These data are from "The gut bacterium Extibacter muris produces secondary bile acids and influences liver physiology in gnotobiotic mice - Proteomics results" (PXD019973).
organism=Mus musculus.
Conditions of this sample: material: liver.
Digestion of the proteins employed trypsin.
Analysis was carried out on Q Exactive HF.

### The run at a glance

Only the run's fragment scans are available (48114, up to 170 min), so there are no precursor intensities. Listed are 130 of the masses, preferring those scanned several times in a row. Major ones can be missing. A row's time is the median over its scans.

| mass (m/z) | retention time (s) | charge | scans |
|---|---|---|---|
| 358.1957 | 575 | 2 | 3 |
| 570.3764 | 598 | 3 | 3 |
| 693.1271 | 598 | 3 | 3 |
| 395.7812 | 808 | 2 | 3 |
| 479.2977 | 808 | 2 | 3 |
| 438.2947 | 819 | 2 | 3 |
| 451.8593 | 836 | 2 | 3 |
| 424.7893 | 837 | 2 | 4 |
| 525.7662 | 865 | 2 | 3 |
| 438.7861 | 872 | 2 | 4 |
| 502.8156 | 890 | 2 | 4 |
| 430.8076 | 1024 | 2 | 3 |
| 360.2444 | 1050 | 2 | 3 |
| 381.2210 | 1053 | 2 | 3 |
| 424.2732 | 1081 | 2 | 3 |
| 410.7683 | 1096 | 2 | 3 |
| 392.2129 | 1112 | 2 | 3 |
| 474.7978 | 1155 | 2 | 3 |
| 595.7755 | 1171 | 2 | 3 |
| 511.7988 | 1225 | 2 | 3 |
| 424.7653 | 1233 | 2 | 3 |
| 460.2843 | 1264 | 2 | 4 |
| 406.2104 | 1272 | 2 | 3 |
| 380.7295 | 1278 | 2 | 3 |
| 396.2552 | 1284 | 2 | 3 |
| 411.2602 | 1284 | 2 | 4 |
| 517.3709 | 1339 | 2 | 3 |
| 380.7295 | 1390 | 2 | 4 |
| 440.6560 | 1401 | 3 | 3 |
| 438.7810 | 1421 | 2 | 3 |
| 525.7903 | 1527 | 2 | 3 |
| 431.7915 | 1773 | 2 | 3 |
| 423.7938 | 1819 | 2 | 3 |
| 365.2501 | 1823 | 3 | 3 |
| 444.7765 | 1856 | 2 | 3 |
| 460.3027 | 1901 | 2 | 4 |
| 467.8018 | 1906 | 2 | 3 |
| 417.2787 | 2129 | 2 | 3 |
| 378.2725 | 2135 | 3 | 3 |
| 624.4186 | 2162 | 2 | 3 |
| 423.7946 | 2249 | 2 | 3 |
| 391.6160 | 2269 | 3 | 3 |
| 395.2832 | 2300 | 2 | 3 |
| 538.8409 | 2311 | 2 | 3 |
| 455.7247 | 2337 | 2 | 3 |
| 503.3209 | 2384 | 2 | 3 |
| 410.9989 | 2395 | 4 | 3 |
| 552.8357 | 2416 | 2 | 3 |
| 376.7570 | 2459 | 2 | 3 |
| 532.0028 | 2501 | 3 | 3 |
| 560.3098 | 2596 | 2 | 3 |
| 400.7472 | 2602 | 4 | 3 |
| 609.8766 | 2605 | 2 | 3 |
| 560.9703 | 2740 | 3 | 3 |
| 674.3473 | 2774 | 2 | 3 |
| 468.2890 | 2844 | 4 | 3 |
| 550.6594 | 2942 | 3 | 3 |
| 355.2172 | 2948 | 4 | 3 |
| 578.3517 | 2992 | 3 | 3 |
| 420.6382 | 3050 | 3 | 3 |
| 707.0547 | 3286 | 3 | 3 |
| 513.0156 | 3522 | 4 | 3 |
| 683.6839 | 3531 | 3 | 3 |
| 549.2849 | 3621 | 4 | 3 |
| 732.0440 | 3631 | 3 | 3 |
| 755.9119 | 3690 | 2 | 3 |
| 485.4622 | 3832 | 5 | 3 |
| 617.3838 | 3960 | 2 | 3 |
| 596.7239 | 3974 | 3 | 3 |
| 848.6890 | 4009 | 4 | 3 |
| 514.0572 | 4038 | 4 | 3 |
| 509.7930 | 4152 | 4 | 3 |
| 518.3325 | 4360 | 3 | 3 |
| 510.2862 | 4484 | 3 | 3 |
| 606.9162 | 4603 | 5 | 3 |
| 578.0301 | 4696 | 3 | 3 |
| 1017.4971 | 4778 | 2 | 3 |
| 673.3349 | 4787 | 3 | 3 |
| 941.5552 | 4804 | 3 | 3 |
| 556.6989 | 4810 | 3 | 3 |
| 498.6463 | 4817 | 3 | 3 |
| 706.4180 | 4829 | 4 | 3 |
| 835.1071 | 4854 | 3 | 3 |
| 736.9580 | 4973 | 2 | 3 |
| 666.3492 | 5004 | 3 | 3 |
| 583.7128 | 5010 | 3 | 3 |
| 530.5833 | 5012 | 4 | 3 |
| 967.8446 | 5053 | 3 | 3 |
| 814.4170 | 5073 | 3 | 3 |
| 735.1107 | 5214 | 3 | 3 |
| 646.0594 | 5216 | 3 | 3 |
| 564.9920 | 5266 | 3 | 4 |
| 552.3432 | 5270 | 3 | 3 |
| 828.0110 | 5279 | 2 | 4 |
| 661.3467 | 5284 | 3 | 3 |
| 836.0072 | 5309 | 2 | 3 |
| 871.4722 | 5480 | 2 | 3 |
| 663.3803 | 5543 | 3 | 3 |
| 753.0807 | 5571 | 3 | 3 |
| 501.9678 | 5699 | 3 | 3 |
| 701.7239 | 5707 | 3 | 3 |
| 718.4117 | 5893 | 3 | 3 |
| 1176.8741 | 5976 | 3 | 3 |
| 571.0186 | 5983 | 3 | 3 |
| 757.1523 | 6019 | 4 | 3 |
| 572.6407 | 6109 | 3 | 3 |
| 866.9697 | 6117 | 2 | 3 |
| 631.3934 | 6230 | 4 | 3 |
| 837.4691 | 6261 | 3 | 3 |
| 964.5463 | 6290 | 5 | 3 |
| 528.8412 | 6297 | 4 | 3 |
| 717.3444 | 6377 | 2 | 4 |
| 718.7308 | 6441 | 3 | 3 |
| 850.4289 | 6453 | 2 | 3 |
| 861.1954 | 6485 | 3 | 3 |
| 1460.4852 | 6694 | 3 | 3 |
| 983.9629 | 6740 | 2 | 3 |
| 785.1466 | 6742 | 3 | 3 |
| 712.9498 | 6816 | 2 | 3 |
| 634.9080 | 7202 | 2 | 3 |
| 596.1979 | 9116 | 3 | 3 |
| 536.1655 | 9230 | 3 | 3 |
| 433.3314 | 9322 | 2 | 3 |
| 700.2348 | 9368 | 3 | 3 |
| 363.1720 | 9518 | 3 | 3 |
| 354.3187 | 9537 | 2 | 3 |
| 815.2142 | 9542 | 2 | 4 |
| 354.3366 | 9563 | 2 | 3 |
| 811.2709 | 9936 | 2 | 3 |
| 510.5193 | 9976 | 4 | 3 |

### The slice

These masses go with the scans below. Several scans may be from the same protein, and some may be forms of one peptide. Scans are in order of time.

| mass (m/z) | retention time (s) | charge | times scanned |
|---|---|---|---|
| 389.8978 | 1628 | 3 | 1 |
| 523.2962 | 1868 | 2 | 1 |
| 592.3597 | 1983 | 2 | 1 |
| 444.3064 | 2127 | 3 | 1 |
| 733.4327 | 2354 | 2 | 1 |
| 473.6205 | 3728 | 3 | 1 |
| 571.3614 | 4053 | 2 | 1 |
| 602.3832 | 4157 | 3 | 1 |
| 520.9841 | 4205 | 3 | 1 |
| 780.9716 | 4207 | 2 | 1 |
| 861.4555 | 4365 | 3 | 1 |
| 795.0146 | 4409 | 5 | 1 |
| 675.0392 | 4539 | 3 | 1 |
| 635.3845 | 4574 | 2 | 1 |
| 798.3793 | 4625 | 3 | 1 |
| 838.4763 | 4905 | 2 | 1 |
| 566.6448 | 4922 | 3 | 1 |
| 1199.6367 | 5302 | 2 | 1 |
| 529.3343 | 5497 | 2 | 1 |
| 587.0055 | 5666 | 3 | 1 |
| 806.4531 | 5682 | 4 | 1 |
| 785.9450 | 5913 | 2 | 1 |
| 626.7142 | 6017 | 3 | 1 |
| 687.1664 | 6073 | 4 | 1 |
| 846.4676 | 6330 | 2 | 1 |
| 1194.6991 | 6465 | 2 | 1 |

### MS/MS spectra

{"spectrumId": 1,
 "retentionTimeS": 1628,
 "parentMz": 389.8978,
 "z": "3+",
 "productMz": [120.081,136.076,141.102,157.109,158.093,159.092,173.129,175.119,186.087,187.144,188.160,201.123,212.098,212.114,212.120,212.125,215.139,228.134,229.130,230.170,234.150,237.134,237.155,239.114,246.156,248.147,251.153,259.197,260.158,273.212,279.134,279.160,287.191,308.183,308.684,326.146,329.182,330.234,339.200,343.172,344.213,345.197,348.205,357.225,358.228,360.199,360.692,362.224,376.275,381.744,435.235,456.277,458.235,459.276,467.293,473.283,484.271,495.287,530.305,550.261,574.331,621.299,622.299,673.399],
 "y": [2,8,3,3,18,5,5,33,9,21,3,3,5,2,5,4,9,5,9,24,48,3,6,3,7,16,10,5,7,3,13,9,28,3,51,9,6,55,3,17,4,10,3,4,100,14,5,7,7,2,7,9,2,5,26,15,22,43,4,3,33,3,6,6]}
Proposed peptide: [+229.1629]-GAHVTINAR, 0.99
Protein: Drebrin-like protein (Dbnl, Q62418)
Assigned peaks:
| m/z | ion |
|---|---|
| 157.109 | y1-18 |
| 158.093 | y1-17 |
| 173.129 | internal VT-28 |
| 175.119 | y1 |
| 186.087 | internal NA |
| 187.144 | internal TI-28 |
| 201.123 | internal VT |
| 215.139 | internal TI |
| 228.134 | internal IN |
| 229.130 | y2-17 |
| 230.170 | cleaved tag |
| 237.134 | internal HV |
| 246.156 | y2 |
| 248.147 | b3^2 |
| 259.197 | a1 |
| 287.191 | b1 |
| 329.182 | internal TIN |
| 330.234 | a2 |
| 339.200 | b5-18^2 |
| 343.172 | y3-17 |
| 348.205 | b5^2 |
| 358.228 | b2 |
| 360.199 | y3 |
| 467.293 | a3 |
| 473.283 | y4 |
| 495.287 | b3 |
| 574.331 | y5 |
| 673.399 | y6 |

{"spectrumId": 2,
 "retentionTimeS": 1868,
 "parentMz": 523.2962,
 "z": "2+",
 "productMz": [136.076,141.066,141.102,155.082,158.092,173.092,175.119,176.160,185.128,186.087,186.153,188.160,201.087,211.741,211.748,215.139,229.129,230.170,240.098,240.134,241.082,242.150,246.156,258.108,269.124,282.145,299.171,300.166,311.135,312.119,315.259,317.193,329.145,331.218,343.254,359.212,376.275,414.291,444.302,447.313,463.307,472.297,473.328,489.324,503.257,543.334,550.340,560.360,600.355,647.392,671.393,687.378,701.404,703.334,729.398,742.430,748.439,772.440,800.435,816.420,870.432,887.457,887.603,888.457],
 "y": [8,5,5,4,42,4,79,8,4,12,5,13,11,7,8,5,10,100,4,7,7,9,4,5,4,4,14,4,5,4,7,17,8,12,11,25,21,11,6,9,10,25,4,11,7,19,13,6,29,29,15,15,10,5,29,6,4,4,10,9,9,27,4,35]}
Proposed peptide: [+229.1629]-ELQEAAR, 0.99
Protein: Drebrin-like protein (Dbnl, Q62418)
Assigned peaks:
| m/z | ion |
|---|---|
| 158.092 | y1-17 |
| 175.119 | y1 |
| 229.129 | y2-17 |
| 230.170 | cleaved tag |
| 246.156 | y2 |
| 300.166 | y3-17 |
| 311.135 | internal QEA-18 |
| 317.193 | y3 |
| 329.145 | internal QEA |
| 331.218 | a1 |
| 359.212 | b1 |
| 444.302 | a2 |
| 472.297 | b2 |
| 600.355 | b3 |
| 687.378 | y6 |
| 701.404 | a4 |
| 729.398 | b4 |
| 772.440 | a5 |
| 800.435 | b5 |

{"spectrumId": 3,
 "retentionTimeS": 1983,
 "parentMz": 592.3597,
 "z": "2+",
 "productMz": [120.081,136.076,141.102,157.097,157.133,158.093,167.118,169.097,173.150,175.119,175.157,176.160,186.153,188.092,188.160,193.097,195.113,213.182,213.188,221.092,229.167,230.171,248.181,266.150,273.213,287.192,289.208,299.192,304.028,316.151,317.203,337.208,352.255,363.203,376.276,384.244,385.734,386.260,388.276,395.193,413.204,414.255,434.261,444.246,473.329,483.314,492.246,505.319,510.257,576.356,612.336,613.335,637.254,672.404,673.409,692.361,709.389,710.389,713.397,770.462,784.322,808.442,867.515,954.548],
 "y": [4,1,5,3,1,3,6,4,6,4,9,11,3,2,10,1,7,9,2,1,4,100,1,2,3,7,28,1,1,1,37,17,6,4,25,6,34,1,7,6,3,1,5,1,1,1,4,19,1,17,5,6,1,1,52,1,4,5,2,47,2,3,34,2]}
Proposed peptide: [+229.1629]-SPPPAEK[+229.1629], 0.99
Protein: BAG family molecular chaperone regulator 3 (Bag3, Q9JLV1) (or a close relative)
Assigned peaks:
| m/z | ion |
|---|---|
| 141.102 | internal PA-28 |
| 167.118 | internal PP-28 |
| 169.097 | internal PA |
| 195.113 | internal PP |
| 230.171 | cleaved tag |
| 266.150 | internal PPA |
| 289.208 | a1 |
| 317.203 | b1 |
| 337.208 | y4^2 |
| 363.203 | internal PPPA |
| 376.276 | y1 |
| 385.734 | y5^2 |
| 386.260 | a2 |
| 395.193 | internal PPAE |
| 414.255 | b2 |
| 434.261 | y6^2 |
| 483.314 | a3 |
| 492.246 | internal PPPAE |
| 505.319 | y2 |
| 576.356 | y3 |
| 673.409 | y4 |
| 770.462 | y5 |
| 808.442 | b6 |
| 867.515 | y6 |

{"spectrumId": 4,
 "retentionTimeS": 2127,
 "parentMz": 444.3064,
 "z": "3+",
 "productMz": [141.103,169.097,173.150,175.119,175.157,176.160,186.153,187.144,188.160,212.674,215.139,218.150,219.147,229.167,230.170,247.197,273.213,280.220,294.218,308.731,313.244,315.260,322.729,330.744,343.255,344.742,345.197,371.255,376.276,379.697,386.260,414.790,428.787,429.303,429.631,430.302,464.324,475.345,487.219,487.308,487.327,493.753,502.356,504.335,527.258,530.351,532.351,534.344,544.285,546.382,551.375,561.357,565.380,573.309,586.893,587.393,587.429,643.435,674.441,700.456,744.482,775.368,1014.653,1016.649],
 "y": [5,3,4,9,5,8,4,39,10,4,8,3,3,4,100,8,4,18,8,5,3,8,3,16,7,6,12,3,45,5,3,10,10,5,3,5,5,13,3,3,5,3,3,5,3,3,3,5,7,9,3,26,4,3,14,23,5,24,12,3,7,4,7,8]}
Proposed peptide: not identified

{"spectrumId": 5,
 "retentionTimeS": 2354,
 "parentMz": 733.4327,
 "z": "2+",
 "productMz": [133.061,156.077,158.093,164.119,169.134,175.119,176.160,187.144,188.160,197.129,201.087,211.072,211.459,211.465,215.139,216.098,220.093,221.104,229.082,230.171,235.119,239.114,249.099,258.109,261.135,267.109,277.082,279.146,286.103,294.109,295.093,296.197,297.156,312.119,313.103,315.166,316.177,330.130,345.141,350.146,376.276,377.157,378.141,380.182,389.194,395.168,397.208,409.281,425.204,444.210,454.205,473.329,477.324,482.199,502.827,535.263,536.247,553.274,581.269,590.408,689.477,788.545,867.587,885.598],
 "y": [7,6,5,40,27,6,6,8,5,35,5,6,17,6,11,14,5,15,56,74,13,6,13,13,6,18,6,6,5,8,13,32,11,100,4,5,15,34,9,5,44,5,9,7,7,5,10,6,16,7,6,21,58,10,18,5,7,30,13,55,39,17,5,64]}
Proposed peptide: VSQEHPVVLTK[+229.1629], 0.99
Protein: Carbamoyl-phosphate synthase [ammonia], mitochondrial (Cps1, Q8C196)
Assigned peaks:
| m/z | ion |
|---|---|
| 230.171 | cleaved tag |
| 296.197 | internal PVV |
| 297.156 | b3-18 |
| 315.166 | b3 |
| 345.141 | internal SQE |
| 376.276 | y1 |
| 377.157 | internal QEH-18 |
| 395.168 | internal QEH |
| 409.281 | internal PVVL |
| 444.210 | b4 |
| 477.324 | y2 |
| 482.199 | internal SQEH |
| 502.827 | y7-18^2 |
| 553.274 | a5 |
| 581.269 | b5 |
| 590.408 | y3 |
| 689.477 | y4 |
| 788.545 | y5 |
| 867.587 | y6-18 |
| 885.598 | y6 |

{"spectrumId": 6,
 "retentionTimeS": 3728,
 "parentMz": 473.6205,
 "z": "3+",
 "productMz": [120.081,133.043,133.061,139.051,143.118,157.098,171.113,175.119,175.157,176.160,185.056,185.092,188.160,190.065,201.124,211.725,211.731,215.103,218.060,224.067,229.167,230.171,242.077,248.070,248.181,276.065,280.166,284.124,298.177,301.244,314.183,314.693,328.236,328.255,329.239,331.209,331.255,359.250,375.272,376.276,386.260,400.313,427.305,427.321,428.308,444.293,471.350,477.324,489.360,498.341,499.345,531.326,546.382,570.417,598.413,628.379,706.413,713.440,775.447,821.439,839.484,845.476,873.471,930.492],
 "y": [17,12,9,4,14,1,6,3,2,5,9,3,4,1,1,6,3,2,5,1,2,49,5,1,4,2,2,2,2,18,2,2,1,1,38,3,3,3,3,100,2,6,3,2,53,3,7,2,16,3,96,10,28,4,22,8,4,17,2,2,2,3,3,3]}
Proposed peptide: [+229.1629]-VVAVDC[+57.0215]GIK[+229.1629], 0.99
Protein: Carbamoyl-phosphate synthase [ammonia], mitochondrial (Cps1, Q8C196)
Assigned peaks:
| m/z | ion |
|---|---|
| 133.043 | imm. C(cam) |
| 143.118 | internal VA-28 |
| 171.113 | internal VA |
| 190.065 | internal C[+57.0215]G-28 |
| 215.103 | internal VD |
| 218.060 | internal C[+57.0215]G |
| 230.171 | cleaved tag |
| 248.070 | internal DC[+57.0215]-28 |
| 276.065 | internal DC[+57.0215] |
| 301.244 | a1 |
| 329.239 | b1 |
| 359.250 | y1-17 |
| 376.276 | y1 |
| 400.313 | a2 |
| 428.308 | b2 |
| 471.350 | a3 |
| 489.360 | y2 |
| 499.345 | b3 |
| 546.382 | y3 |
| 570.417 | a4 |
| 598.413 | b4 |
| 706.413 | y4 |
| 713.440 | b5 |
| 821.439 | y5 |
| 845.476 | a6 |
| 873.471 | b6 |
| 930.492 | b7 |

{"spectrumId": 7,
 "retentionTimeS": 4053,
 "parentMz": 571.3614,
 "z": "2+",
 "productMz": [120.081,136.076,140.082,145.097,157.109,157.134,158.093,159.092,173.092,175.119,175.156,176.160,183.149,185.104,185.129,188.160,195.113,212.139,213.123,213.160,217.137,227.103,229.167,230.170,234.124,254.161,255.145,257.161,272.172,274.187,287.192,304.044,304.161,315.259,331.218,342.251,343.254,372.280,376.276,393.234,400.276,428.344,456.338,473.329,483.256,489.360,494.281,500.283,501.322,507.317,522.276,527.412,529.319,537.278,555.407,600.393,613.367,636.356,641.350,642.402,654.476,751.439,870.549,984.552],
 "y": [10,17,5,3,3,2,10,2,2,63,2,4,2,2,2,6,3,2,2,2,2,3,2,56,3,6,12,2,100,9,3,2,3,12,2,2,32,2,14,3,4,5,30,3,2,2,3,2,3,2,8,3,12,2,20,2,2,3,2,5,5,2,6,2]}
Proposed peptide: [+229.1629]-LLVVTDPR, 0.99
Protein: Small ribosomal subunit protein uS2 (Rpsa, P14206)
Assigned peaks:
| m/z | ion |
|---|---|
| 157.109 | y1-18 |
| 158.093 | y1-17 |
| 175.119 | y1 |
| 213.160 | internal LV |
| 230.170 | cleaved tag |
| 254.161 | y2-18 |
| 255.145 | y2-17 |
| 272.172 | y2 |
| 315.259 | a1 |
| 343.254 | b1 |
| 428.344 | a2 |
| 456.338 | b2 |
| 527.412 | a3 |
| 555.407 | b3 |
| 654.476 | b4 |
| 870.549 | b6 |
Likely co-fragmented peptide: [+229.1629]-GIEIPEVR (2+, m/z 571.34): y2 274.187, b2 400.276, y4 500.283, b3 529.319, y5 613.367, b4 642.402

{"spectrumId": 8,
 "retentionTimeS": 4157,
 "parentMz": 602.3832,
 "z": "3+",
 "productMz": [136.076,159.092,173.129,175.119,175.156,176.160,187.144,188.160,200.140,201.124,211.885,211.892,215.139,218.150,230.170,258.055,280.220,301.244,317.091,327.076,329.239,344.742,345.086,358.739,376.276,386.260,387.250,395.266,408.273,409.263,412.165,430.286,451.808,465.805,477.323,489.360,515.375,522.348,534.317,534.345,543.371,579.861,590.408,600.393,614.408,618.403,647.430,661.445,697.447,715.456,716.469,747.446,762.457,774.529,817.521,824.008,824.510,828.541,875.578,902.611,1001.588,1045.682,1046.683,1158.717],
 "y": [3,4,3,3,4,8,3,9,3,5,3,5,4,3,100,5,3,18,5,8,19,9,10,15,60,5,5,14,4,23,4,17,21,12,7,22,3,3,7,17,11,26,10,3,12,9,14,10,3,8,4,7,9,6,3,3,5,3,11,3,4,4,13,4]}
Proposed peptide: [+229.1629]-K[+229.1629]ETLIDLGTK[+229.1629], 0.99
Protein: Carbamoyl-phosphate synthase [ammonia], mitochondrial (Cps1, Q8C196)
Assigned peaks:
| m/z | ion |
|---|---|
| 230.170 | cleaved tag |
| 358.739 | b2^2 |
| 376.276 | y1 |
| 409.263 | b3^2 |
| 465.805 | b4^2 |
| 477.323 | y2 |
| 522.348 | b5^2 |
| 534.345 | y3 |
| 579.861 | b6^2 |
| 647.430 | y4 |
| 716.469 | b2 |
| 762.457 | y5 |
| 817.521 | b3 |
| 1158.717 | b6 |

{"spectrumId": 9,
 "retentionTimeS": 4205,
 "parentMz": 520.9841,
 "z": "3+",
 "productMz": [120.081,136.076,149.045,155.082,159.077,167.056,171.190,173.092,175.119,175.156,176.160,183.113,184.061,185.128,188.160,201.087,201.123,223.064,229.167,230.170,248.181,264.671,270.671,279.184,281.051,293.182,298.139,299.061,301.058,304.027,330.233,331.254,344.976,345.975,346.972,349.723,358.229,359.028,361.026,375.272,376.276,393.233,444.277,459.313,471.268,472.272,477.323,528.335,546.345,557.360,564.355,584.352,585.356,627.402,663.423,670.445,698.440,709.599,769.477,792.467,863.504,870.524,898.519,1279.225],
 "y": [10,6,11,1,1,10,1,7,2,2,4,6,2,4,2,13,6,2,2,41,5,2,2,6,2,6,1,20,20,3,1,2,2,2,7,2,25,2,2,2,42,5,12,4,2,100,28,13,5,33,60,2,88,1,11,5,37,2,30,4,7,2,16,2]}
Proposed peptide: [+229.1629]-QNLIAEVSTK[+229.1629], 0.99
Protein: Carbamoyl-phosphate synthase [ammonia], mitochondrial (Cps1, Q8C196)
Assigned peaks:
| m/z | ion |
|---|---|
| 173.092 | internal AE-28 |
| 185.128 | internal IA |
| 201.087 | internal AE |
| 230.170 | cleaved tag |
| 330.233 | a1 |
| 358.229 | b1 |
| 376.276 | y1 |
| 444.277 | a2 |
| 459.313 | y2-18 |
| 472.272 | b2 |
| 477.323 | y2 |
| 546.345 | y3-18 |
| 557.360 | a3 |
| 564.355 | y3 |
| 585.356 | b3 |
| 663.423 | y4 |
| 670.445 | a4 |
| 698.440 | b4 |
| 769.477 | b5 |
| 792.467 | y5 |
| 863.504 | y6 |
| 870.524 | a6 |
| 898.519 | b6 |

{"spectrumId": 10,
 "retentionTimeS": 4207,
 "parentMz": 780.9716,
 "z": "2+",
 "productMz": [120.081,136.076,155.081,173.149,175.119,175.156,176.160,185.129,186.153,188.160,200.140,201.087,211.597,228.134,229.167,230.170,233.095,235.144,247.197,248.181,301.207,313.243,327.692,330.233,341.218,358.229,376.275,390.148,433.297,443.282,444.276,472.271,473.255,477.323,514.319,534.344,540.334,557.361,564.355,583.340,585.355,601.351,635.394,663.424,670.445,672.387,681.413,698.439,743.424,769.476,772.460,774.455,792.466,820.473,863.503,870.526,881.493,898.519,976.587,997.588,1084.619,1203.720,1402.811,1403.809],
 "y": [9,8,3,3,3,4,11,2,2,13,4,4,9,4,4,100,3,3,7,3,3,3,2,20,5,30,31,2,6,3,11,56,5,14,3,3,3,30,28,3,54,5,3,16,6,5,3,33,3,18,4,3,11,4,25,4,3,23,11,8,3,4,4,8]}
Same neutral mass as scan 9, in a different charge state and at about the same time. The peaks in common include scan 9's b5, b6, y1, y2, y3, y4, y5 and y6.
Proposed peptide: [+229.1629]-QNLIAEVSTK[+229.1629], 0.99
Protein: Carbamoyl-phosphate synthase [ammonia], mitochondrial (Cps1, Q8C196)
Assigned peaks:
| m/z | ion |
|---|---|
| 185.129 | internal IA |
| 200.140 | internal NL-28 |
| 201.087 | internal AE |
| 228.134 | internal NL |
| 230.170 | cleaved tag |
| 330.233 | a1 |
| 341.218 | internal NLI |
| 358.229 | b1 |
| 376.275 | y1 |
| 444.276 | a2 |
| 472.271 | b2 |
| 477.323 | y2 |
| 557.361 | a3 |
| 564.355 | y3 |
| 585.355 | b3 |
| 663.424 | y4 |
| 670.445 | a4 |
| 681.413 | b4-17 |
| 698.439 | b4 |
| 769.476 | b5 |
| 772.460 | p-17^2 |
| 774.455 | y5-18 |
| 792.466 | y5 |
| 863.503 | y6 |
| 870.526 | a6 |
| 881.493 | b6-17 |
| 898.519 | b6 |
| 976.587 | y7 |
| 997.588 | b7 |
| 1084.619 | b8 |
| 1203.720 | y9 |
Likely co-fragmented peptide: [+229.1629]-AAAASAAEAGIATPGTEGERDSDDALLK[+229.1629] (4+, m/z 779.91): b3 443.282, b4 514.319, b5 601.351, b6 672.387, b7 743.424

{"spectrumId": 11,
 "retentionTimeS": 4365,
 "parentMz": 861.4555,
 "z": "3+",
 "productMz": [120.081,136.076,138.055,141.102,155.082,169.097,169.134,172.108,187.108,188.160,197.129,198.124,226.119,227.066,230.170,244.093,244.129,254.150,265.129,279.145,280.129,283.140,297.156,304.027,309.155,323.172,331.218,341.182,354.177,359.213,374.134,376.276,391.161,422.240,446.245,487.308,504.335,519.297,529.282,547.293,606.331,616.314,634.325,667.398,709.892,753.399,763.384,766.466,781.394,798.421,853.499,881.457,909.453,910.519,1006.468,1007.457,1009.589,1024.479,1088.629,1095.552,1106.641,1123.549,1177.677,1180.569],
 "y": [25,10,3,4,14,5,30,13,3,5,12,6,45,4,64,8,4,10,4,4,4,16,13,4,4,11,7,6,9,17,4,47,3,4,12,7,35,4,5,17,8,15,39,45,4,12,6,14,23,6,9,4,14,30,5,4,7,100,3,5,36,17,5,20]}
Proposed peptide: [+229.1629]-ESTSFQDVGPQAPVGSVYQK[+229.1629], 0.99
Protein: Drebrin-like protein (Dbnl, Q62418)
Assigned peaks:
| m/z | ion |
|---|---|
| 120.081 | imm. F |
| 136.076 | imm. Y |
| 141.102 | internal AP-28 |
| 155.082 | internal GP |
| 169.097 | internal AP |
| 169.134 | internal PV-28 |
| 187.108 | internal SV |
| 197.129 | internal PV |
| 198.124 | internal PQ-28 |
| 226.119 | internal PQ |
| 230.170 | cleaved tag |
| 244.093 | internal QD |
| 244.129 | internal VGS |
| 254.150 | internal VGP |
| 283.140 | internal GPQ |
| 297.156 | internal PQA |
| 331.218 | a1 |
| 341.182 | internal PVGS |
| 354.177 | internal GPQA |
| 359.213 | b1 |
| 376.276 | y1 |
| 391.161 | internal FQD |
| 446.245 | b2 |
| 487.308 | y2-17 |
| 504.335 | y2 |
| 519.297 | a3 |
| 529.282 | b3-18 |
| 547.293 | b3 |
| 606.331 | a4 |
| 616.314 | b4-18 |
| 634.325 | b4 |
| 667.398 | y3 |
| 753.399 | a5 |
| 763.384 | b5-18 |
| 766.466 | y4 |
| 781.394 | b5 |
| 853.499 | y5 |
| 881.457 | a6 |
| 909.453 | b6 |
| 910.519 | y6 |
| 1006.468 | b7-18 |
| 1007.457 | b7-17 |
| 1009.589 | y7 |
| 1024.479 | b7 |
| 1088.629 | y8-18 |
| 1095.552 | a8 |
| 1106.641 | y8 |
| 1123.549 | b8 |
| 1177.677 | y9 |
| 1180.569 | b9 |

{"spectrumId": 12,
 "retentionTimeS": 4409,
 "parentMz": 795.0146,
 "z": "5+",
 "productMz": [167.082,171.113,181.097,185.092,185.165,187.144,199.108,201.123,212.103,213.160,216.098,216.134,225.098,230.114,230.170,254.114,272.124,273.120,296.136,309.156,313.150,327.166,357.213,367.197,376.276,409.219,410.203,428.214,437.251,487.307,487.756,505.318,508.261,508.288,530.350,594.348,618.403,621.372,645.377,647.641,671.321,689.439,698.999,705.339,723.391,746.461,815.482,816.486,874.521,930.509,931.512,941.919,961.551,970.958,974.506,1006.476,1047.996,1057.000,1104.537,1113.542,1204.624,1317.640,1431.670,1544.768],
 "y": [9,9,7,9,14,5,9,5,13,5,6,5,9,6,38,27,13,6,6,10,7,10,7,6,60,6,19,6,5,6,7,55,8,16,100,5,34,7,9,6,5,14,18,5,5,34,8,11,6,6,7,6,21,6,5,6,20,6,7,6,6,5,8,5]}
Proposed peptide: VISHAISEHVEDAGVHSGDATLMLPTQTISQGAIEK[+229.1629], 0.99
Protein: Carbamoyl-phosphate synthase [ammonia], mitochondrial (Cps1, Q8C196)
Assigned peaks:
| m/z | ion |
|---|---|
| 171.113 | internal PT-28 |
| 181.097 | internal PT-18 |
| 185.165 | a2 |
| 199.108 | internal PT |
| 201.123 | internal IS |
| 212.103 | internal TQ-18 |
| 213.160 | b2 |
| 216.098 | internal SQ |
| 225.098 | internal SH |
| 230.114 | internal TQ |
| 230.170 | cleaved tag |
| 273.120 | internal SQG |
| 296.136 | internal SHA |
| 309.156 | internal PTQ-18 |
| 327.166 | internal PTQ |
| 376.276 | y1 |
| 409.219 | internal ISHA |
| 428.214 | internal PTQT |
| 437.251 | b4 |
| 487.307 | y2-18 |
| 487.756 | b9^2 |
| 505.318 | y2 |
| 508.288 | b5 |
| 618.403 | y3 |
| 621.372 | b6 |
| 647.641 | b19^3 |
| 671.321 | b20^3 |
| 689.439 | y4 |
| 746.461 | y5 |
| 874.521 | y6 |
| 961.551 | y7 |
| 970.958 | b19^2 |
| 974.506 | b9 |
| 1006.476 | b20^2 |
| 1047.996 | b21-18^2 |
| 1057.000 | b21^2 |
| 1104.537 | b22-18^2 |
| 1113.542 | b22^2 |
| 1317.640 | b12 |
| 1544.768 | b15 |

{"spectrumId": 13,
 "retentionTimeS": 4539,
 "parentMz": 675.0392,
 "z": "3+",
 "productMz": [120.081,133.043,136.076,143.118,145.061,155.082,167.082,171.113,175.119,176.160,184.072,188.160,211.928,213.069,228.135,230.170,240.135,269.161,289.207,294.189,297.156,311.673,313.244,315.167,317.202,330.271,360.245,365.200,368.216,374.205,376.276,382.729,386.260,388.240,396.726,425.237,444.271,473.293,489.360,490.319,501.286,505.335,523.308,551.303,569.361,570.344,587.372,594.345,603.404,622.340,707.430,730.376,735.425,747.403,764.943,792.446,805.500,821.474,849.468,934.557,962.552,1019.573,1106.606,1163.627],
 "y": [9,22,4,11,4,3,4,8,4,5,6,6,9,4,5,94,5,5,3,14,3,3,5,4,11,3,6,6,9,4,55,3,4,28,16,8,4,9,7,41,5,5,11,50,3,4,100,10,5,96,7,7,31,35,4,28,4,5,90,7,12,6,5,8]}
Proposed peptide: [+229.1629]-SAYALGGLGSGIC[+57.0215]PNK[+229.1629], 0.99
Protein: Carbamoyl-phosphate synthase [ammonia], mitochondrial (Cps1, Q8C196)
Assigned peaks:
| m/z | ion |
|---|---|
| 133.043 | imm. C(cam) |
| 136.076 | imm. Y |
| 143.118 | internal LG-28 |
| 145.061 | internal GS |
| 171.113 | internal LG |
| 228.135 | internal LGG |
| 230.170 | cleaved tag |
| 289.207 | a1 |
| 294.189 | y3^2 |
| 315.167 | internal GLGS |
| 317.202 | b1 |
| 360.245 | a2 |
| 374.205 | y4^2 |
| 376.276 | y1 |
| 388.240 | b2 |
| 473.293 | y2-17 |
| 490.319 | y2 |
| 523.308 | a3 |
| 551.303 | b3 |
| 569.361 | y3-18 |
| 570.344 | y3-17 |
| 587.372 | y3 |
| 594.345 | a4 |
| 622.340 | b4 |
| 707.430 | a5 |
| 730.376 | y4-17 |
| 735.425 | b5 |
| 747.403 | y4 |
| 792.446 | b6 |
| 821.474 | a7 |
| 849.468 | b7 |
| 934.557 | a8 |
| 962.552 | b8 |
| 1019.573 | b9 |
| 1106.606 | b10 |
| 1163.627 | b11 |

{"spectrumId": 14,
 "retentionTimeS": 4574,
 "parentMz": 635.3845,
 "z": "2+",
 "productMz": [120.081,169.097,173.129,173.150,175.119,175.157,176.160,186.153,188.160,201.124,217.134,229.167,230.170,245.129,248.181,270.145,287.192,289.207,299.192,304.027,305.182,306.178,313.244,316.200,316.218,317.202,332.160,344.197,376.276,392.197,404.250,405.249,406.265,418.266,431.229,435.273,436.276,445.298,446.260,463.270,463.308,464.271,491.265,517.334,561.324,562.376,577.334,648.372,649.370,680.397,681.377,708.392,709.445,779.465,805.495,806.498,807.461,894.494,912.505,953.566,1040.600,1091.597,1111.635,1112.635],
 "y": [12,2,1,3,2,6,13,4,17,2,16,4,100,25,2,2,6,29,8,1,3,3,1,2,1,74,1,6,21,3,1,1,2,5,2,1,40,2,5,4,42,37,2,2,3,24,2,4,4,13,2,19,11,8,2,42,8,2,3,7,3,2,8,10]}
Proposed peptide: [+229.1629]-SFPFVSK[+229.1629], 0.99
Protein: Carbamoyl-phosphate synthase [ammonia], mitochondrial (Cps1, Q8C196) (or a close relative)
Assigned peaks:
| m/z | ion |
|---|---|
| 120.081 | imm. F |
| 217.134 | internal FP-28 |
| 230.170 | cleaved tag |
| 245.129 | internal FP |
| 289.207 | a1 |
| 317.202 | b1 |
| 344.197 | internal PFV |
| 376.276 | y1 |
| 392.197 | internal FPF |
| 431.229 | internal PFVS |
| 436.276 | a2 |
| 445.298 | y2-18 |
| 446.260 | b2-18 |
| 463.308 | y2 |
| 464.271 | b2 |
| 491.265 | internal FPFV |
| 561.324 | b3 |
| 562.376 | y3 |
| 680.397 | a4 |
| 708.392 | b4 |
| 709.445 | y4 |
| 779.465 | a5 |
| 806.498 | y5 |
| 807.461 | b5 |
| 894.494 | b6 |
| 953.566 | y6 |

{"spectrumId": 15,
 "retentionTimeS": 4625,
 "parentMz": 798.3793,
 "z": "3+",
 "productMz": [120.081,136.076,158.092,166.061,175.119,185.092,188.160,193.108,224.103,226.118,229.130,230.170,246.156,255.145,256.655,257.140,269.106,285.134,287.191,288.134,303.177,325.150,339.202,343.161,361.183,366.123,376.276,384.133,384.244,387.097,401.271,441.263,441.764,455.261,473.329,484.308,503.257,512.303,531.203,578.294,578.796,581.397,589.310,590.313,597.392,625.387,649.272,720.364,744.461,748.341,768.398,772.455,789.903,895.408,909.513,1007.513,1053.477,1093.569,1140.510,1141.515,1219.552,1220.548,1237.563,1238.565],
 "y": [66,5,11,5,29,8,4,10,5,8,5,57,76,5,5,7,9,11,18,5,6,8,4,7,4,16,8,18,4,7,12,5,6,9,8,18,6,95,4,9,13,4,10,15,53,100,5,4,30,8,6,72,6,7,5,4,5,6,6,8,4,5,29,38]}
Proposed peptide: [+229.1629]-GPQLFHMDPSGTFVQC[+57.0215]DAR as its M+1 isotope, 0.70
Protein: Proteasome subunit alpha type-5 (Psma5, Q9Z2U1), if the peptide is right
Assigned peaks:
| m/z | ion |
|---|---|
| 120.081 | imm. F |
| 158.092 | y1-17 |
| 175.119 | y1 |
| 185.092 | internal PS |
| 226.118 | internal PQ |
| 229.130 | y2-17 |
| 230.170 | cleaved tag |
| 246.156 | y2 |
| 257.140 | internal FH-28 |
| 269.106 | internal HM |
| 285.134 | internal FH |
| 287.191 | b1 |
| 339.202 | internal PQL |
| 343.161 | internal PSGT |
| 361.183 | y3 |
| 384.133 | internal HMD |
| 384.244 | b2 |
| 455.261 | b6^2 |
| 484.308 | a3 |
| 512.303 | b3 |
| 531.203 | internal FHMD |
| 578.294 | b8^2 |
| 578.796 | b8^2 M+1 |
| 597.392 | a4 |
| 625.387 | b4 |
| 649.272 | y5 |
| 744.461 | a5 |
| 748.341 | y6 |
| 772.455 | b5 |
| 895.408 | y7 |
| 909.513 | b6 |
| 1053.477 | y9 |
| 1140.510 | y10 |
| 1141.515 | y10 M+1 |
| 1219.552 | y11-18 |
| 1220.548 | y11-18 M+1 |
| 1237.563 | y11 |
| 1238.565 | y11 M+1 |

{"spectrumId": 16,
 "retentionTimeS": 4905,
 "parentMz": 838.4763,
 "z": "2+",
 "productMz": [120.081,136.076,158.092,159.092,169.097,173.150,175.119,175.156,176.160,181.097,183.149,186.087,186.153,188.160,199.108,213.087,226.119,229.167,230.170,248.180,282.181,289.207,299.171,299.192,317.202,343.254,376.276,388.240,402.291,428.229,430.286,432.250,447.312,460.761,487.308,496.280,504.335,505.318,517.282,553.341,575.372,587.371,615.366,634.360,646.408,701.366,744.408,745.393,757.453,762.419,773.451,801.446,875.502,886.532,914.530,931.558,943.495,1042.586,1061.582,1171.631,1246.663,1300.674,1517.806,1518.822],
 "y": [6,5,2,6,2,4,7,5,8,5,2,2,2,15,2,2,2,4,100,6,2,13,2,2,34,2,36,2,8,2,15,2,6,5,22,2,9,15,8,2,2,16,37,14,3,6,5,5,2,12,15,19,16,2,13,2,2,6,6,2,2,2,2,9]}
Proposed peptide: [+229.1629]-SLGQWLQEEK[+229.1629], 0.99
Protein: Carbamoyl-phosphate synthase [ammonia], mitochondrial (Cps1, Q8C196)
Assigned peaks:
| m/z | ion |
|---|---|
| 158.092 | internal GQ-28 |
| 159.092 | imm. W |
| 186.087 | internal GQ |
| 230.170 | cleaved tag |
| 289.207 | a1 |
| 299.171 | internal LGQ |
| 317.202 | b1 |
| 376.276 | y1 |
| 402.291 | a2 |
| 428.229 | internal QWL |
| 430.286 | b2 |
| 487.308 | b3 |
| 505.318 | y2 |
| 587.371 | a4 |
| 615.366 | b4 |
| 634.360 | y3 |
| 744.408 | y4-18 |
| 745.393 | y4-17 |
| 762.419 | y4 |
| 773.451 | a5 |
| 801.446 | b5 |
| 875.502 | y5 |
| 886.532 | a6 |
| 914.530 | b6 |
| 1042.586 | b7 |
| 1061.582 | y6 |
| 1171.631 | b8 |
| 1246.663 | y8 |
| 1300.674 | b9 |

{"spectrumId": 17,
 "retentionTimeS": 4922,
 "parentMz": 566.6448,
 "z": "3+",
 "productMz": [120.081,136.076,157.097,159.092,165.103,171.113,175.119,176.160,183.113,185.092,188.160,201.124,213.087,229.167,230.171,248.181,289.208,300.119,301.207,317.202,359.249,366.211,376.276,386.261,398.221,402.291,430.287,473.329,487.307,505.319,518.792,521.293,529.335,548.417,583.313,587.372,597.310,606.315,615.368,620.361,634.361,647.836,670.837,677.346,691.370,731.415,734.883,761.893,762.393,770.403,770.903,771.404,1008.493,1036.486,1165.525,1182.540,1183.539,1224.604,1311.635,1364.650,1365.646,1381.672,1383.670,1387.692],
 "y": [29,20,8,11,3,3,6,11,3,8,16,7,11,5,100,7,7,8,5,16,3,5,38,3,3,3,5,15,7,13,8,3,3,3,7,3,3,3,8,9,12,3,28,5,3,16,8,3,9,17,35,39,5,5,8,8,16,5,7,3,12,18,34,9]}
Compared with scan 16, this peptide measures about 21.97 Da heavier. The peaks in common include that scan's b1, b2, b3, b4, y1 and y2.
Proposed peptide: [+229.1629]-SLGQWLQEEK[+229.1629] plus a sodium ion in place of a proton (+21.982 Da), site not determined, 0.90
Protein: Carbamoyl-phosphate synthase [ammonia], mitochondrial (Cps1, Q8C196)
Assigned peaks:
| m/z | ion |
|---|---|
| 159.092 | imm. W |
| 230.171 | cleaved tag |
| 289.208 | a1 |
| 317.202 | b1 |
| 359.249 | y1-17 |
| 376.276 | y1 |
| 402.291 | a2 |
| 430.287 | b2 |
| 487.307 | b3 |
| 505.319 | y2 |
| 587.372 | a4 |
| 597.310 | y7-18^2 |
| 606.315 | y7^2 |
| 615.368 | b4 |
| 691.370 | y9^2 |

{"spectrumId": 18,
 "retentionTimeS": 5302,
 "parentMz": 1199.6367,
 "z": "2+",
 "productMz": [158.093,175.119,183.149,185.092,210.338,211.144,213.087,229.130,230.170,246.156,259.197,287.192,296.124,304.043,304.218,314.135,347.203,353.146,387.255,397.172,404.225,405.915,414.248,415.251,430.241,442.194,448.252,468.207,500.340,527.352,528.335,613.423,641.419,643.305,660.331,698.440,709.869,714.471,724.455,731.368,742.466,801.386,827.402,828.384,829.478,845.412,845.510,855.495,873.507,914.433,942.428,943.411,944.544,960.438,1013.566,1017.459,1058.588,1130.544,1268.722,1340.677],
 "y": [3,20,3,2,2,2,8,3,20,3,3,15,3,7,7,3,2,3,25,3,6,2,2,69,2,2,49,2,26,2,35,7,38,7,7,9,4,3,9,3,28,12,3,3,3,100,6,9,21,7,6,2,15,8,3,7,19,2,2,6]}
Proposed peptide: [+229.1629]-GQILTMANPIIGN[+0.9840]GGAPDTTAR, 0.99
Protein: Carbamoyl-phosphate synthase [ammonia], mitochondrial (Cps1, Q8C196)
Assigned peaks:
| m/z | ion |
|---|---|
| 158.093 | y1-17 |
| 175.119 | y1 |
| 183.149 | internal PI-28 |
| 185.092 | internal PD-28 |
| 211.144 | internal PI |
| 213.087 | internal PD |
| 229.130 | y2-17 |
| 230.170 | cleaved tag |
| 246.156 | y2 |
| 259.197 | a1 |
| 287.192 | b1 |
| 296.124 | internal PDT-18 |
| 314.135 | internal PDT |
| 347.203 | y3 |
| 387.255 | a2 |
| 415.251 | b2 |
| 430.241 | y4-18 |
| 448.252 | y4 |
| 500.340 | a3 |
| 528.335 | b3 |
| 613.423 | a4 |
| 641.419 | b4 |
| 643.305 | y6-17 |
| 660.331 | y6 |
| 714.471 | a5 |
| 724.455 | b5-18 |
| 731.368 | y7 |
| 742.466 | b5 |
| 827.402 | y9-18 |
| 828.384 | y9-17 |
| 845.412 | y9 |
| 845.510 | a6 |
| 855.495 | b6-18 |
| 873.507 | b6 |
| 942.428 | y10-18 |
| 943.411 | y10-17 |
| 944.544 | b7 |
| 960.438 | y10 |
| 1017.459 | y11 |
| 1058.588 | b8 |
| 1130.544 | y12 |
| 1268.722 | b10 |
| 1340.677 | y14 |

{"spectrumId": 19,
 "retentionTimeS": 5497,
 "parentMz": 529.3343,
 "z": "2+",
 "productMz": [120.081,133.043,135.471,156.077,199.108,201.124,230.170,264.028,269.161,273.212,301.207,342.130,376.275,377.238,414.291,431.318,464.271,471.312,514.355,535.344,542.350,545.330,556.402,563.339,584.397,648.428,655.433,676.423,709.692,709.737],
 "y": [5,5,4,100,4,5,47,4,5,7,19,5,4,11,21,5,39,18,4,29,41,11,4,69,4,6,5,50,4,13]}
Proposed peptide: [+229.1629]-FSVLLLH, 0.98
Protein: Putative protein-lysine deacylase ABHD14B (Abhd14b, Q8VCR7)
Assigned peaks:
| m/z | ion |
|---|---|
| 120.081 | imm. F |
| 156.077 | y1 |
| 230.170 | cleaved tag |
| 269.161 | y2 |
| 377.238 | b1 |
| 464.271 | b2 |
| 535.344 | a3 |
| 545.330 | b3-18 |
| 563.339 | b3 |
| 648.428 | a4 |
| 676.423 | b4 |

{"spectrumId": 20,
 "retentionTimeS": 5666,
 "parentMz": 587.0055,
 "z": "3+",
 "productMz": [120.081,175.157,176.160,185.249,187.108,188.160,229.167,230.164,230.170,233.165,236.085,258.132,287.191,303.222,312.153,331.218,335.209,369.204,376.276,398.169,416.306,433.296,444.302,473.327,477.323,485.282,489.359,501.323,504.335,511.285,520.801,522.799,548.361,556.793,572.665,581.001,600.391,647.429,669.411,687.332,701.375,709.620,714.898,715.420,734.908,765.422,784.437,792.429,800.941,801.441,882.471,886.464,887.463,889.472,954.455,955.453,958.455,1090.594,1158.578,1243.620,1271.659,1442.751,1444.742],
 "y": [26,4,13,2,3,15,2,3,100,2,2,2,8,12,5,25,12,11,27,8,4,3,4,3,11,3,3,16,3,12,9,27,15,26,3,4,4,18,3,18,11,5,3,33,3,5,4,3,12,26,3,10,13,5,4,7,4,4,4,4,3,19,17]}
Proposed peptide: no peptide assigned

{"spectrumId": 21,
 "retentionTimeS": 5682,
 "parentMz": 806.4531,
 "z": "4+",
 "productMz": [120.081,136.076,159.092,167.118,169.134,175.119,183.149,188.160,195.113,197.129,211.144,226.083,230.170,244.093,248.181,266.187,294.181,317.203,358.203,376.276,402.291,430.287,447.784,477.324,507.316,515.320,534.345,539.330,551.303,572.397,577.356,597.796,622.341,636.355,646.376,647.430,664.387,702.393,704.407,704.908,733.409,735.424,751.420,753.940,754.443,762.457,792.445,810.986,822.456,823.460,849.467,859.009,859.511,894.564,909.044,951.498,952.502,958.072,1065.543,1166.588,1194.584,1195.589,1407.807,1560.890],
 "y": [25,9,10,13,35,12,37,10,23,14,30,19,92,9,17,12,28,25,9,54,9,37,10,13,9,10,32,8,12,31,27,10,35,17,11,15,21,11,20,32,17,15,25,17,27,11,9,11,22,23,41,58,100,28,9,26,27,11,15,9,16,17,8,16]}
Against scan 13, the neutral mass is about 1199.69 Da heavier. Recurring here: scan 13's b1, b3, b4, b5, b6, b7 and y1.
Proposed peptide: [+229.1629]-SAYALGGLGSGIC[+57.0215]PNK[+229.1629]ETLIDLGTK[+229.1629], 0.90
Protein: Carbamoyl-phosphate synthase [ammonia], mitochondrial (Cps1, Q8C196)
Assigned peaks:
| m/z | ion |
|---|---|
| 136.076 | imm. Y |
| 230.170 | cleaved tag |
| 317.203 | b1 |
| 376.276 | y1 |
| 477.324 | y2 |
| 534.345 | y3 |
| 551.303 | b3 |
| 622.341 | b4 |
| 647.430 | y4 |
| 735.424 | b5 |
| 762.457 | y5 |
| 792.445 | b6 |
| 849.467 | b7 |

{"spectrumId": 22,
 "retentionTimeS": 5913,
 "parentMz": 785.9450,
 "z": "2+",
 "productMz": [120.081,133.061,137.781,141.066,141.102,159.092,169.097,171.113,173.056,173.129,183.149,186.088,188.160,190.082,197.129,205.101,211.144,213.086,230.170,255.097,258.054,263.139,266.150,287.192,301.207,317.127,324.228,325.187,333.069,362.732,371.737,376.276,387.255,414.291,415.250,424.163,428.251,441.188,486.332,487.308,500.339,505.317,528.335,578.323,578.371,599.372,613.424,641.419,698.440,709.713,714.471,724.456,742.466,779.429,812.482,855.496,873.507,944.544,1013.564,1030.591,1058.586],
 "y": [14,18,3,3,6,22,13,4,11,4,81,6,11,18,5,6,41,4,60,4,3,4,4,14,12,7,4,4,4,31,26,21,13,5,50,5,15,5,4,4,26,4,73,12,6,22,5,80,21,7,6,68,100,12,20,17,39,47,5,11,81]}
Compared with scan 18, the neutral mass is about 827.38 Da lighter. Shared peaks include scan 18's b1, b2, b3, b4, b5, b6, b7 and b8. Shifted by that mass: scan 18's y11 to 190.082 (y2 here).
Proposed peptide: [+229.1629]-GQILTMANPIIGN, 0.99
Protein: Carbamoyl-phosphate synthase [ammonia], mitochondrial (Cps1, Q8C196)
Assigned peaks:
| m/z | ion |
|---|---|
| 133.061 | y1 |
| 171.113 | internal IG |
| 173.056 | y2-17 |
| 183.149 | internal PI-28 |
| 186.088 | internal AN |
| 190.082 | y2 |
| 211.144 | internal PI |
| 230.170 | cleaved tag |
| 287.192 | b1 |
| 317.127 | internal MAN |
| 324.228 | internal PII |
| 325.187 | internal NPI |
| 387.255 | a2 |
| 415.250 | b2 |
| 500.339 | a3 |
| 528.335 | b3 |
| 613.424 | a4 |
| 641.419 | b4 |
| 714.471 | a5 |
| 724.456 | b5-18 |
| 742.466 | b5 |
| 855.496 | b6-18 |
| 873.507 | b6 |
| 944.544 | b7 |
| 1030.591 | a8 |
| 1058.586 | b8 |

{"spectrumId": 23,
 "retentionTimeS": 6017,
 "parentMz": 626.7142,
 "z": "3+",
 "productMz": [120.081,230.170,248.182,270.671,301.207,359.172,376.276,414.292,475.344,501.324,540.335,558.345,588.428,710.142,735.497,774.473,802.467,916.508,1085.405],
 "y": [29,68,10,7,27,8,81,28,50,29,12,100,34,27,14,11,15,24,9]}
Proposed peptide: [+229.1629]-AISGPFNVQFLVK[+229.1629], 0.99
Protein: Carbamoyl-phosphate synthase [ammonia], mitochondrial (Cps1, Q8C196)
Assigned peaks:
| m/z | ion |
|---|---|
| 120.081 | imm. F |
| 230.170 | cleaved tag |
| 301.207 | b1 |
| 359.172 | internal PFN |
| 376.276 | y1 |
| 414.292 | b2 |
| 475.344 | y2 |
| 501.324 | b3 |
| 540.335 | b4-18 |
| 558.345 | b4 |
| 588.428 | y3 |
| 735.497 | y4 |
| 774.473 | a6 |
| 802.467 | b6 |
| 916.508 | b7 |

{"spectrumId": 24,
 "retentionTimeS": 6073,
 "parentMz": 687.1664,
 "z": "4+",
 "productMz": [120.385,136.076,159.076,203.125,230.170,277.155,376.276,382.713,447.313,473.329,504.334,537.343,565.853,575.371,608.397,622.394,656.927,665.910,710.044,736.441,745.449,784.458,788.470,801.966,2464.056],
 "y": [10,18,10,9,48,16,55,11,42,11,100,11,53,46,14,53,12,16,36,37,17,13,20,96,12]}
Proposed peptide: [+229.1629]-K[+229.1629]EPLFGISTGNIITGLAAGAK[+229.1629], 0.90
Protein: Carbamoyl-phosphate synthase [ammonia], mitochondrial (Cps1, Q8C196)
Assigned peaks:
| m/z | ion |
|---|---|
| 159.076 | internal TG |
| 230.170 | cleaved tag |
| 376.276 | y1 |
| 447.313 | y2 |
| 504.334 | y3 |
| 537.343 | b5^2 |
| 565.853 | b6^2 |
| 575.371 | y4 |
| 622.394 | b7^2 |
| 665.910 | b8^2 |
| 801.966 | b11^2 |

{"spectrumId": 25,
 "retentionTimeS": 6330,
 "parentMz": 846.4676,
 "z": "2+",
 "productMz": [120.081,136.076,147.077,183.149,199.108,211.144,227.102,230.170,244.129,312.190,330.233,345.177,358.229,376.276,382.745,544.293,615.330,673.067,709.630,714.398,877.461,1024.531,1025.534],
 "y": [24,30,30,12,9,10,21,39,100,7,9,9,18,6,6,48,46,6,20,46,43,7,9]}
Proposed peptide: [+229.1629]-QADAVYFLPITPQ, 0.99
Protein: Carbamoyl-phosphate synthase [ammonia], mitochondrial (Cps1, Q8C196)
Assigned peaks:
| m/z | ion |
|---|---|
| 120.081 | imm. F |
| 136.076 | imm. Y |
| 147.077 | y1 |
| 183.149 | internal LP-28 |
| 199.108 | internal TP |
| 211.144 | internal LP |
| 227.102 | y2-17 |
| 230.170 | cleaved tag |
| 244.129 | y2 |
| 312.190 | internal PIT |
| 330.233 | a1 |
| 345.177 | y3 |
| 358.229 | b1 |
| 544.293 | b3 |
| 615.330 | b4 |
| 714.398 | b5 |
| 877.461 | b6 |
| 1024.531 | b7 |

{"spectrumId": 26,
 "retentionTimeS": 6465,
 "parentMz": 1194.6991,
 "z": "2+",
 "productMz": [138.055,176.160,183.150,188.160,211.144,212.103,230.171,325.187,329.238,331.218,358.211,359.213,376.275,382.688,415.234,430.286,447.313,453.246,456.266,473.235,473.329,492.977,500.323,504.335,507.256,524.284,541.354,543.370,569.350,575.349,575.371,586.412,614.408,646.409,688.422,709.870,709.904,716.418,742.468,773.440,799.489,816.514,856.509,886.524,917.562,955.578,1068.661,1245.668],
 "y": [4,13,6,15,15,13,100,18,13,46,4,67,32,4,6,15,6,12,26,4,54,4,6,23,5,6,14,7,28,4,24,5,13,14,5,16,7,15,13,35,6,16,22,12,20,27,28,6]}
Compared with scan 24, the neutral mass is about 357.25 Da lighter. Shared peaks include that scan's y1, y2, y3 and y4.
Proposed peptide: [+229.1629]-EPLFGISTGNIITGLAAGAK[+229.1629], 0.99
Protein: Carbamoyl-phosphate synthase [ammonia], mitochondrial (Cps1, Q8C196)
Assigned peaks:
| m/z | ion |
|---|---|
| 183.150 | internal PL-28 |
| 211.144 | internal PL |
| 230.171 | cleaved tag |
| 331.218 | a1 |
| 358.211 | internal PLF |
| 359.213 | b1 |
| 376.275 | y1 |
| 415.234 | internal PLFG |
| 430.286 | y2-17 |
| 447.313 | y2 |
| 456.266 | b2 |
| 504.335 | y3 |
| 541.354 | a3 |
| 569.350 | b3 |
| 575.371 | y4 |
| 646.409 | y5 |
| 688.422 | a4 |
| 716.418 | b4 |
| 742.468 | y6-17 |
| 773.440 | b5 |
| 799.489 | y7-17 |
| 816.514 | y7 |
| 886.524 | b6 |
| 917.562 | y8 |
| 1245.668 | b10 |

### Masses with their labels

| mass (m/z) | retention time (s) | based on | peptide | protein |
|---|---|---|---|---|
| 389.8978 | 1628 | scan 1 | [+229.1629]-GAHVTINAR | Dbnl |
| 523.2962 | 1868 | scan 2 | [+229.1629]-ELQEAAR | Dbnl |
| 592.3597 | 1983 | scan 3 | [+229.1629]-SPPPAEK[+229.1629] | Bag3 (or a close relative) |
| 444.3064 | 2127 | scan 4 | unknown | - |
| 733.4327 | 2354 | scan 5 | VSQEHPVVLTK[+229.1629] | Cps1 |
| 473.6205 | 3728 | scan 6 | [+229.1629]-VVAVDC[+57.0215]GIK[+229.1629] | Cps1 |
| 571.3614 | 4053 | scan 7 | [+229.1629]-LLVVTDPR | Rpsa |
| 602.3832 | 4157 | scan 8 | [+229.1629]-K[+229.1629]ETLIDLGTK[+229.1629] | Cps1 |
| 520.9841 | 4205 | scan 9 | [+229.1629]-QNLIAEVSTK[+229.1629] | Cps1 |
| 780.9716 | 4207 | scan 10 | [+229.1629]-QNLIAEVSTK[+229.1629] | Cps1 |
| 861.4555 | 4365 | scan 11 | [+229.1629]-ESTSFQDVGPQAPVGSVYQK[+229.1629] | Dbnl |
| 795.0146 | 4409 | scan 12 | VISHAISEHVEDAGVHSGDATLMLPTQTISQGAIEK[+229.1629] | Cps1 |
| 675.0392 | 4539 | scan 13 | [+229.1629]-SAYALGGLGSGIC[+57.0215]PNK[+229.1629] | Cps1 |
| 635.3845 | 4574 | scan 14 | [+229.1629]-SFPFVSK[+229.1629] | Cps1 (or a close relative) |
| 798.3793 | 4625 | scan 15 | [+229.1629]-GPQLFHMDPSGTFVQC[+57.0215]DAR as its M+1 isotope (uncertain) | Psma5, if the peptide is right |
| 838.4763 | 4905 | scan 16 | [+229.1629]-SLGQWLQEEK[+229.1629] | Cps1 |
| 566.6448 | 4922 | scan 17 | [+229.1629]-SLGQWLQEEK[+229.1629] + a sodium ion in place of a proton (+21.982 Da) (site open) | Cps1 |
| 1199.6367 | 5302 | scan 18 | [+229.1629]-GQILTMANPIIGN[+0.9840]GGAPDTTAR | Cps1 |
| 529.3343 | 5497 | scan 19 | [+229.1629]-FSVLLLH | Abhd14b |
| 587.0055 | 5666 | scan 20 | unknown | - |
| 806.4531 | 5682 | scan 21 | [+229.1629]-SAYALGGLGSGIC[+57.0215]PNK[+229.1629]ETLIDLGTK[+229.1629] | Cps1 |
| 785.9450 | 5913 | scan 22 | [+229.1629]-GQILTMANPIIGN | Cps1 |
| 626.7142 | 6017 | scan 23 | [+229.1629]-AISGPFNVQFLVK[+229.1629] | Cps1 |
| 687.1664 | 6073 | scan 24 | [+229.1629]-K[+229.1629]EPLFGISTGNIITGLAAGAK[+229.1629] | Cps1 |
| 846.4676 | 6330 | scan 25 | [+229.1629]-QADAVYFLPITPQ | Cps1 |
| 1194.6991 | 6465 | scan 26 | [+229.1629]-EPLFGISTGNIITGLAAGAK[+229.1629] | Cps1 |

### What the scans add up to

- Scans 1, 2 and 11: 3 peptides of Drebrin-like protein (Dbnl, Q62418). These scans cover residues 110-118, 145-164 and 213-219 of its 436 residues.
- Scans 5, 6, 8, 9, 10, 12, 13, 14, 16, 17, 18, 21, 22, 23, 24, 25 and 26: 15 peptides of Carbamoyl-phosphate synthase [ammonia], mitochondrial (Cps1, Q8C196). These scans cover residues 91-112, 148-157, 198-207, 220-228, 287-307, 478-490, 588-612, 1158-1168, 1187-1222, 1235-1247 and 1263-1269 of its 1500 residues. 1 of the peptides could also come from a close relative.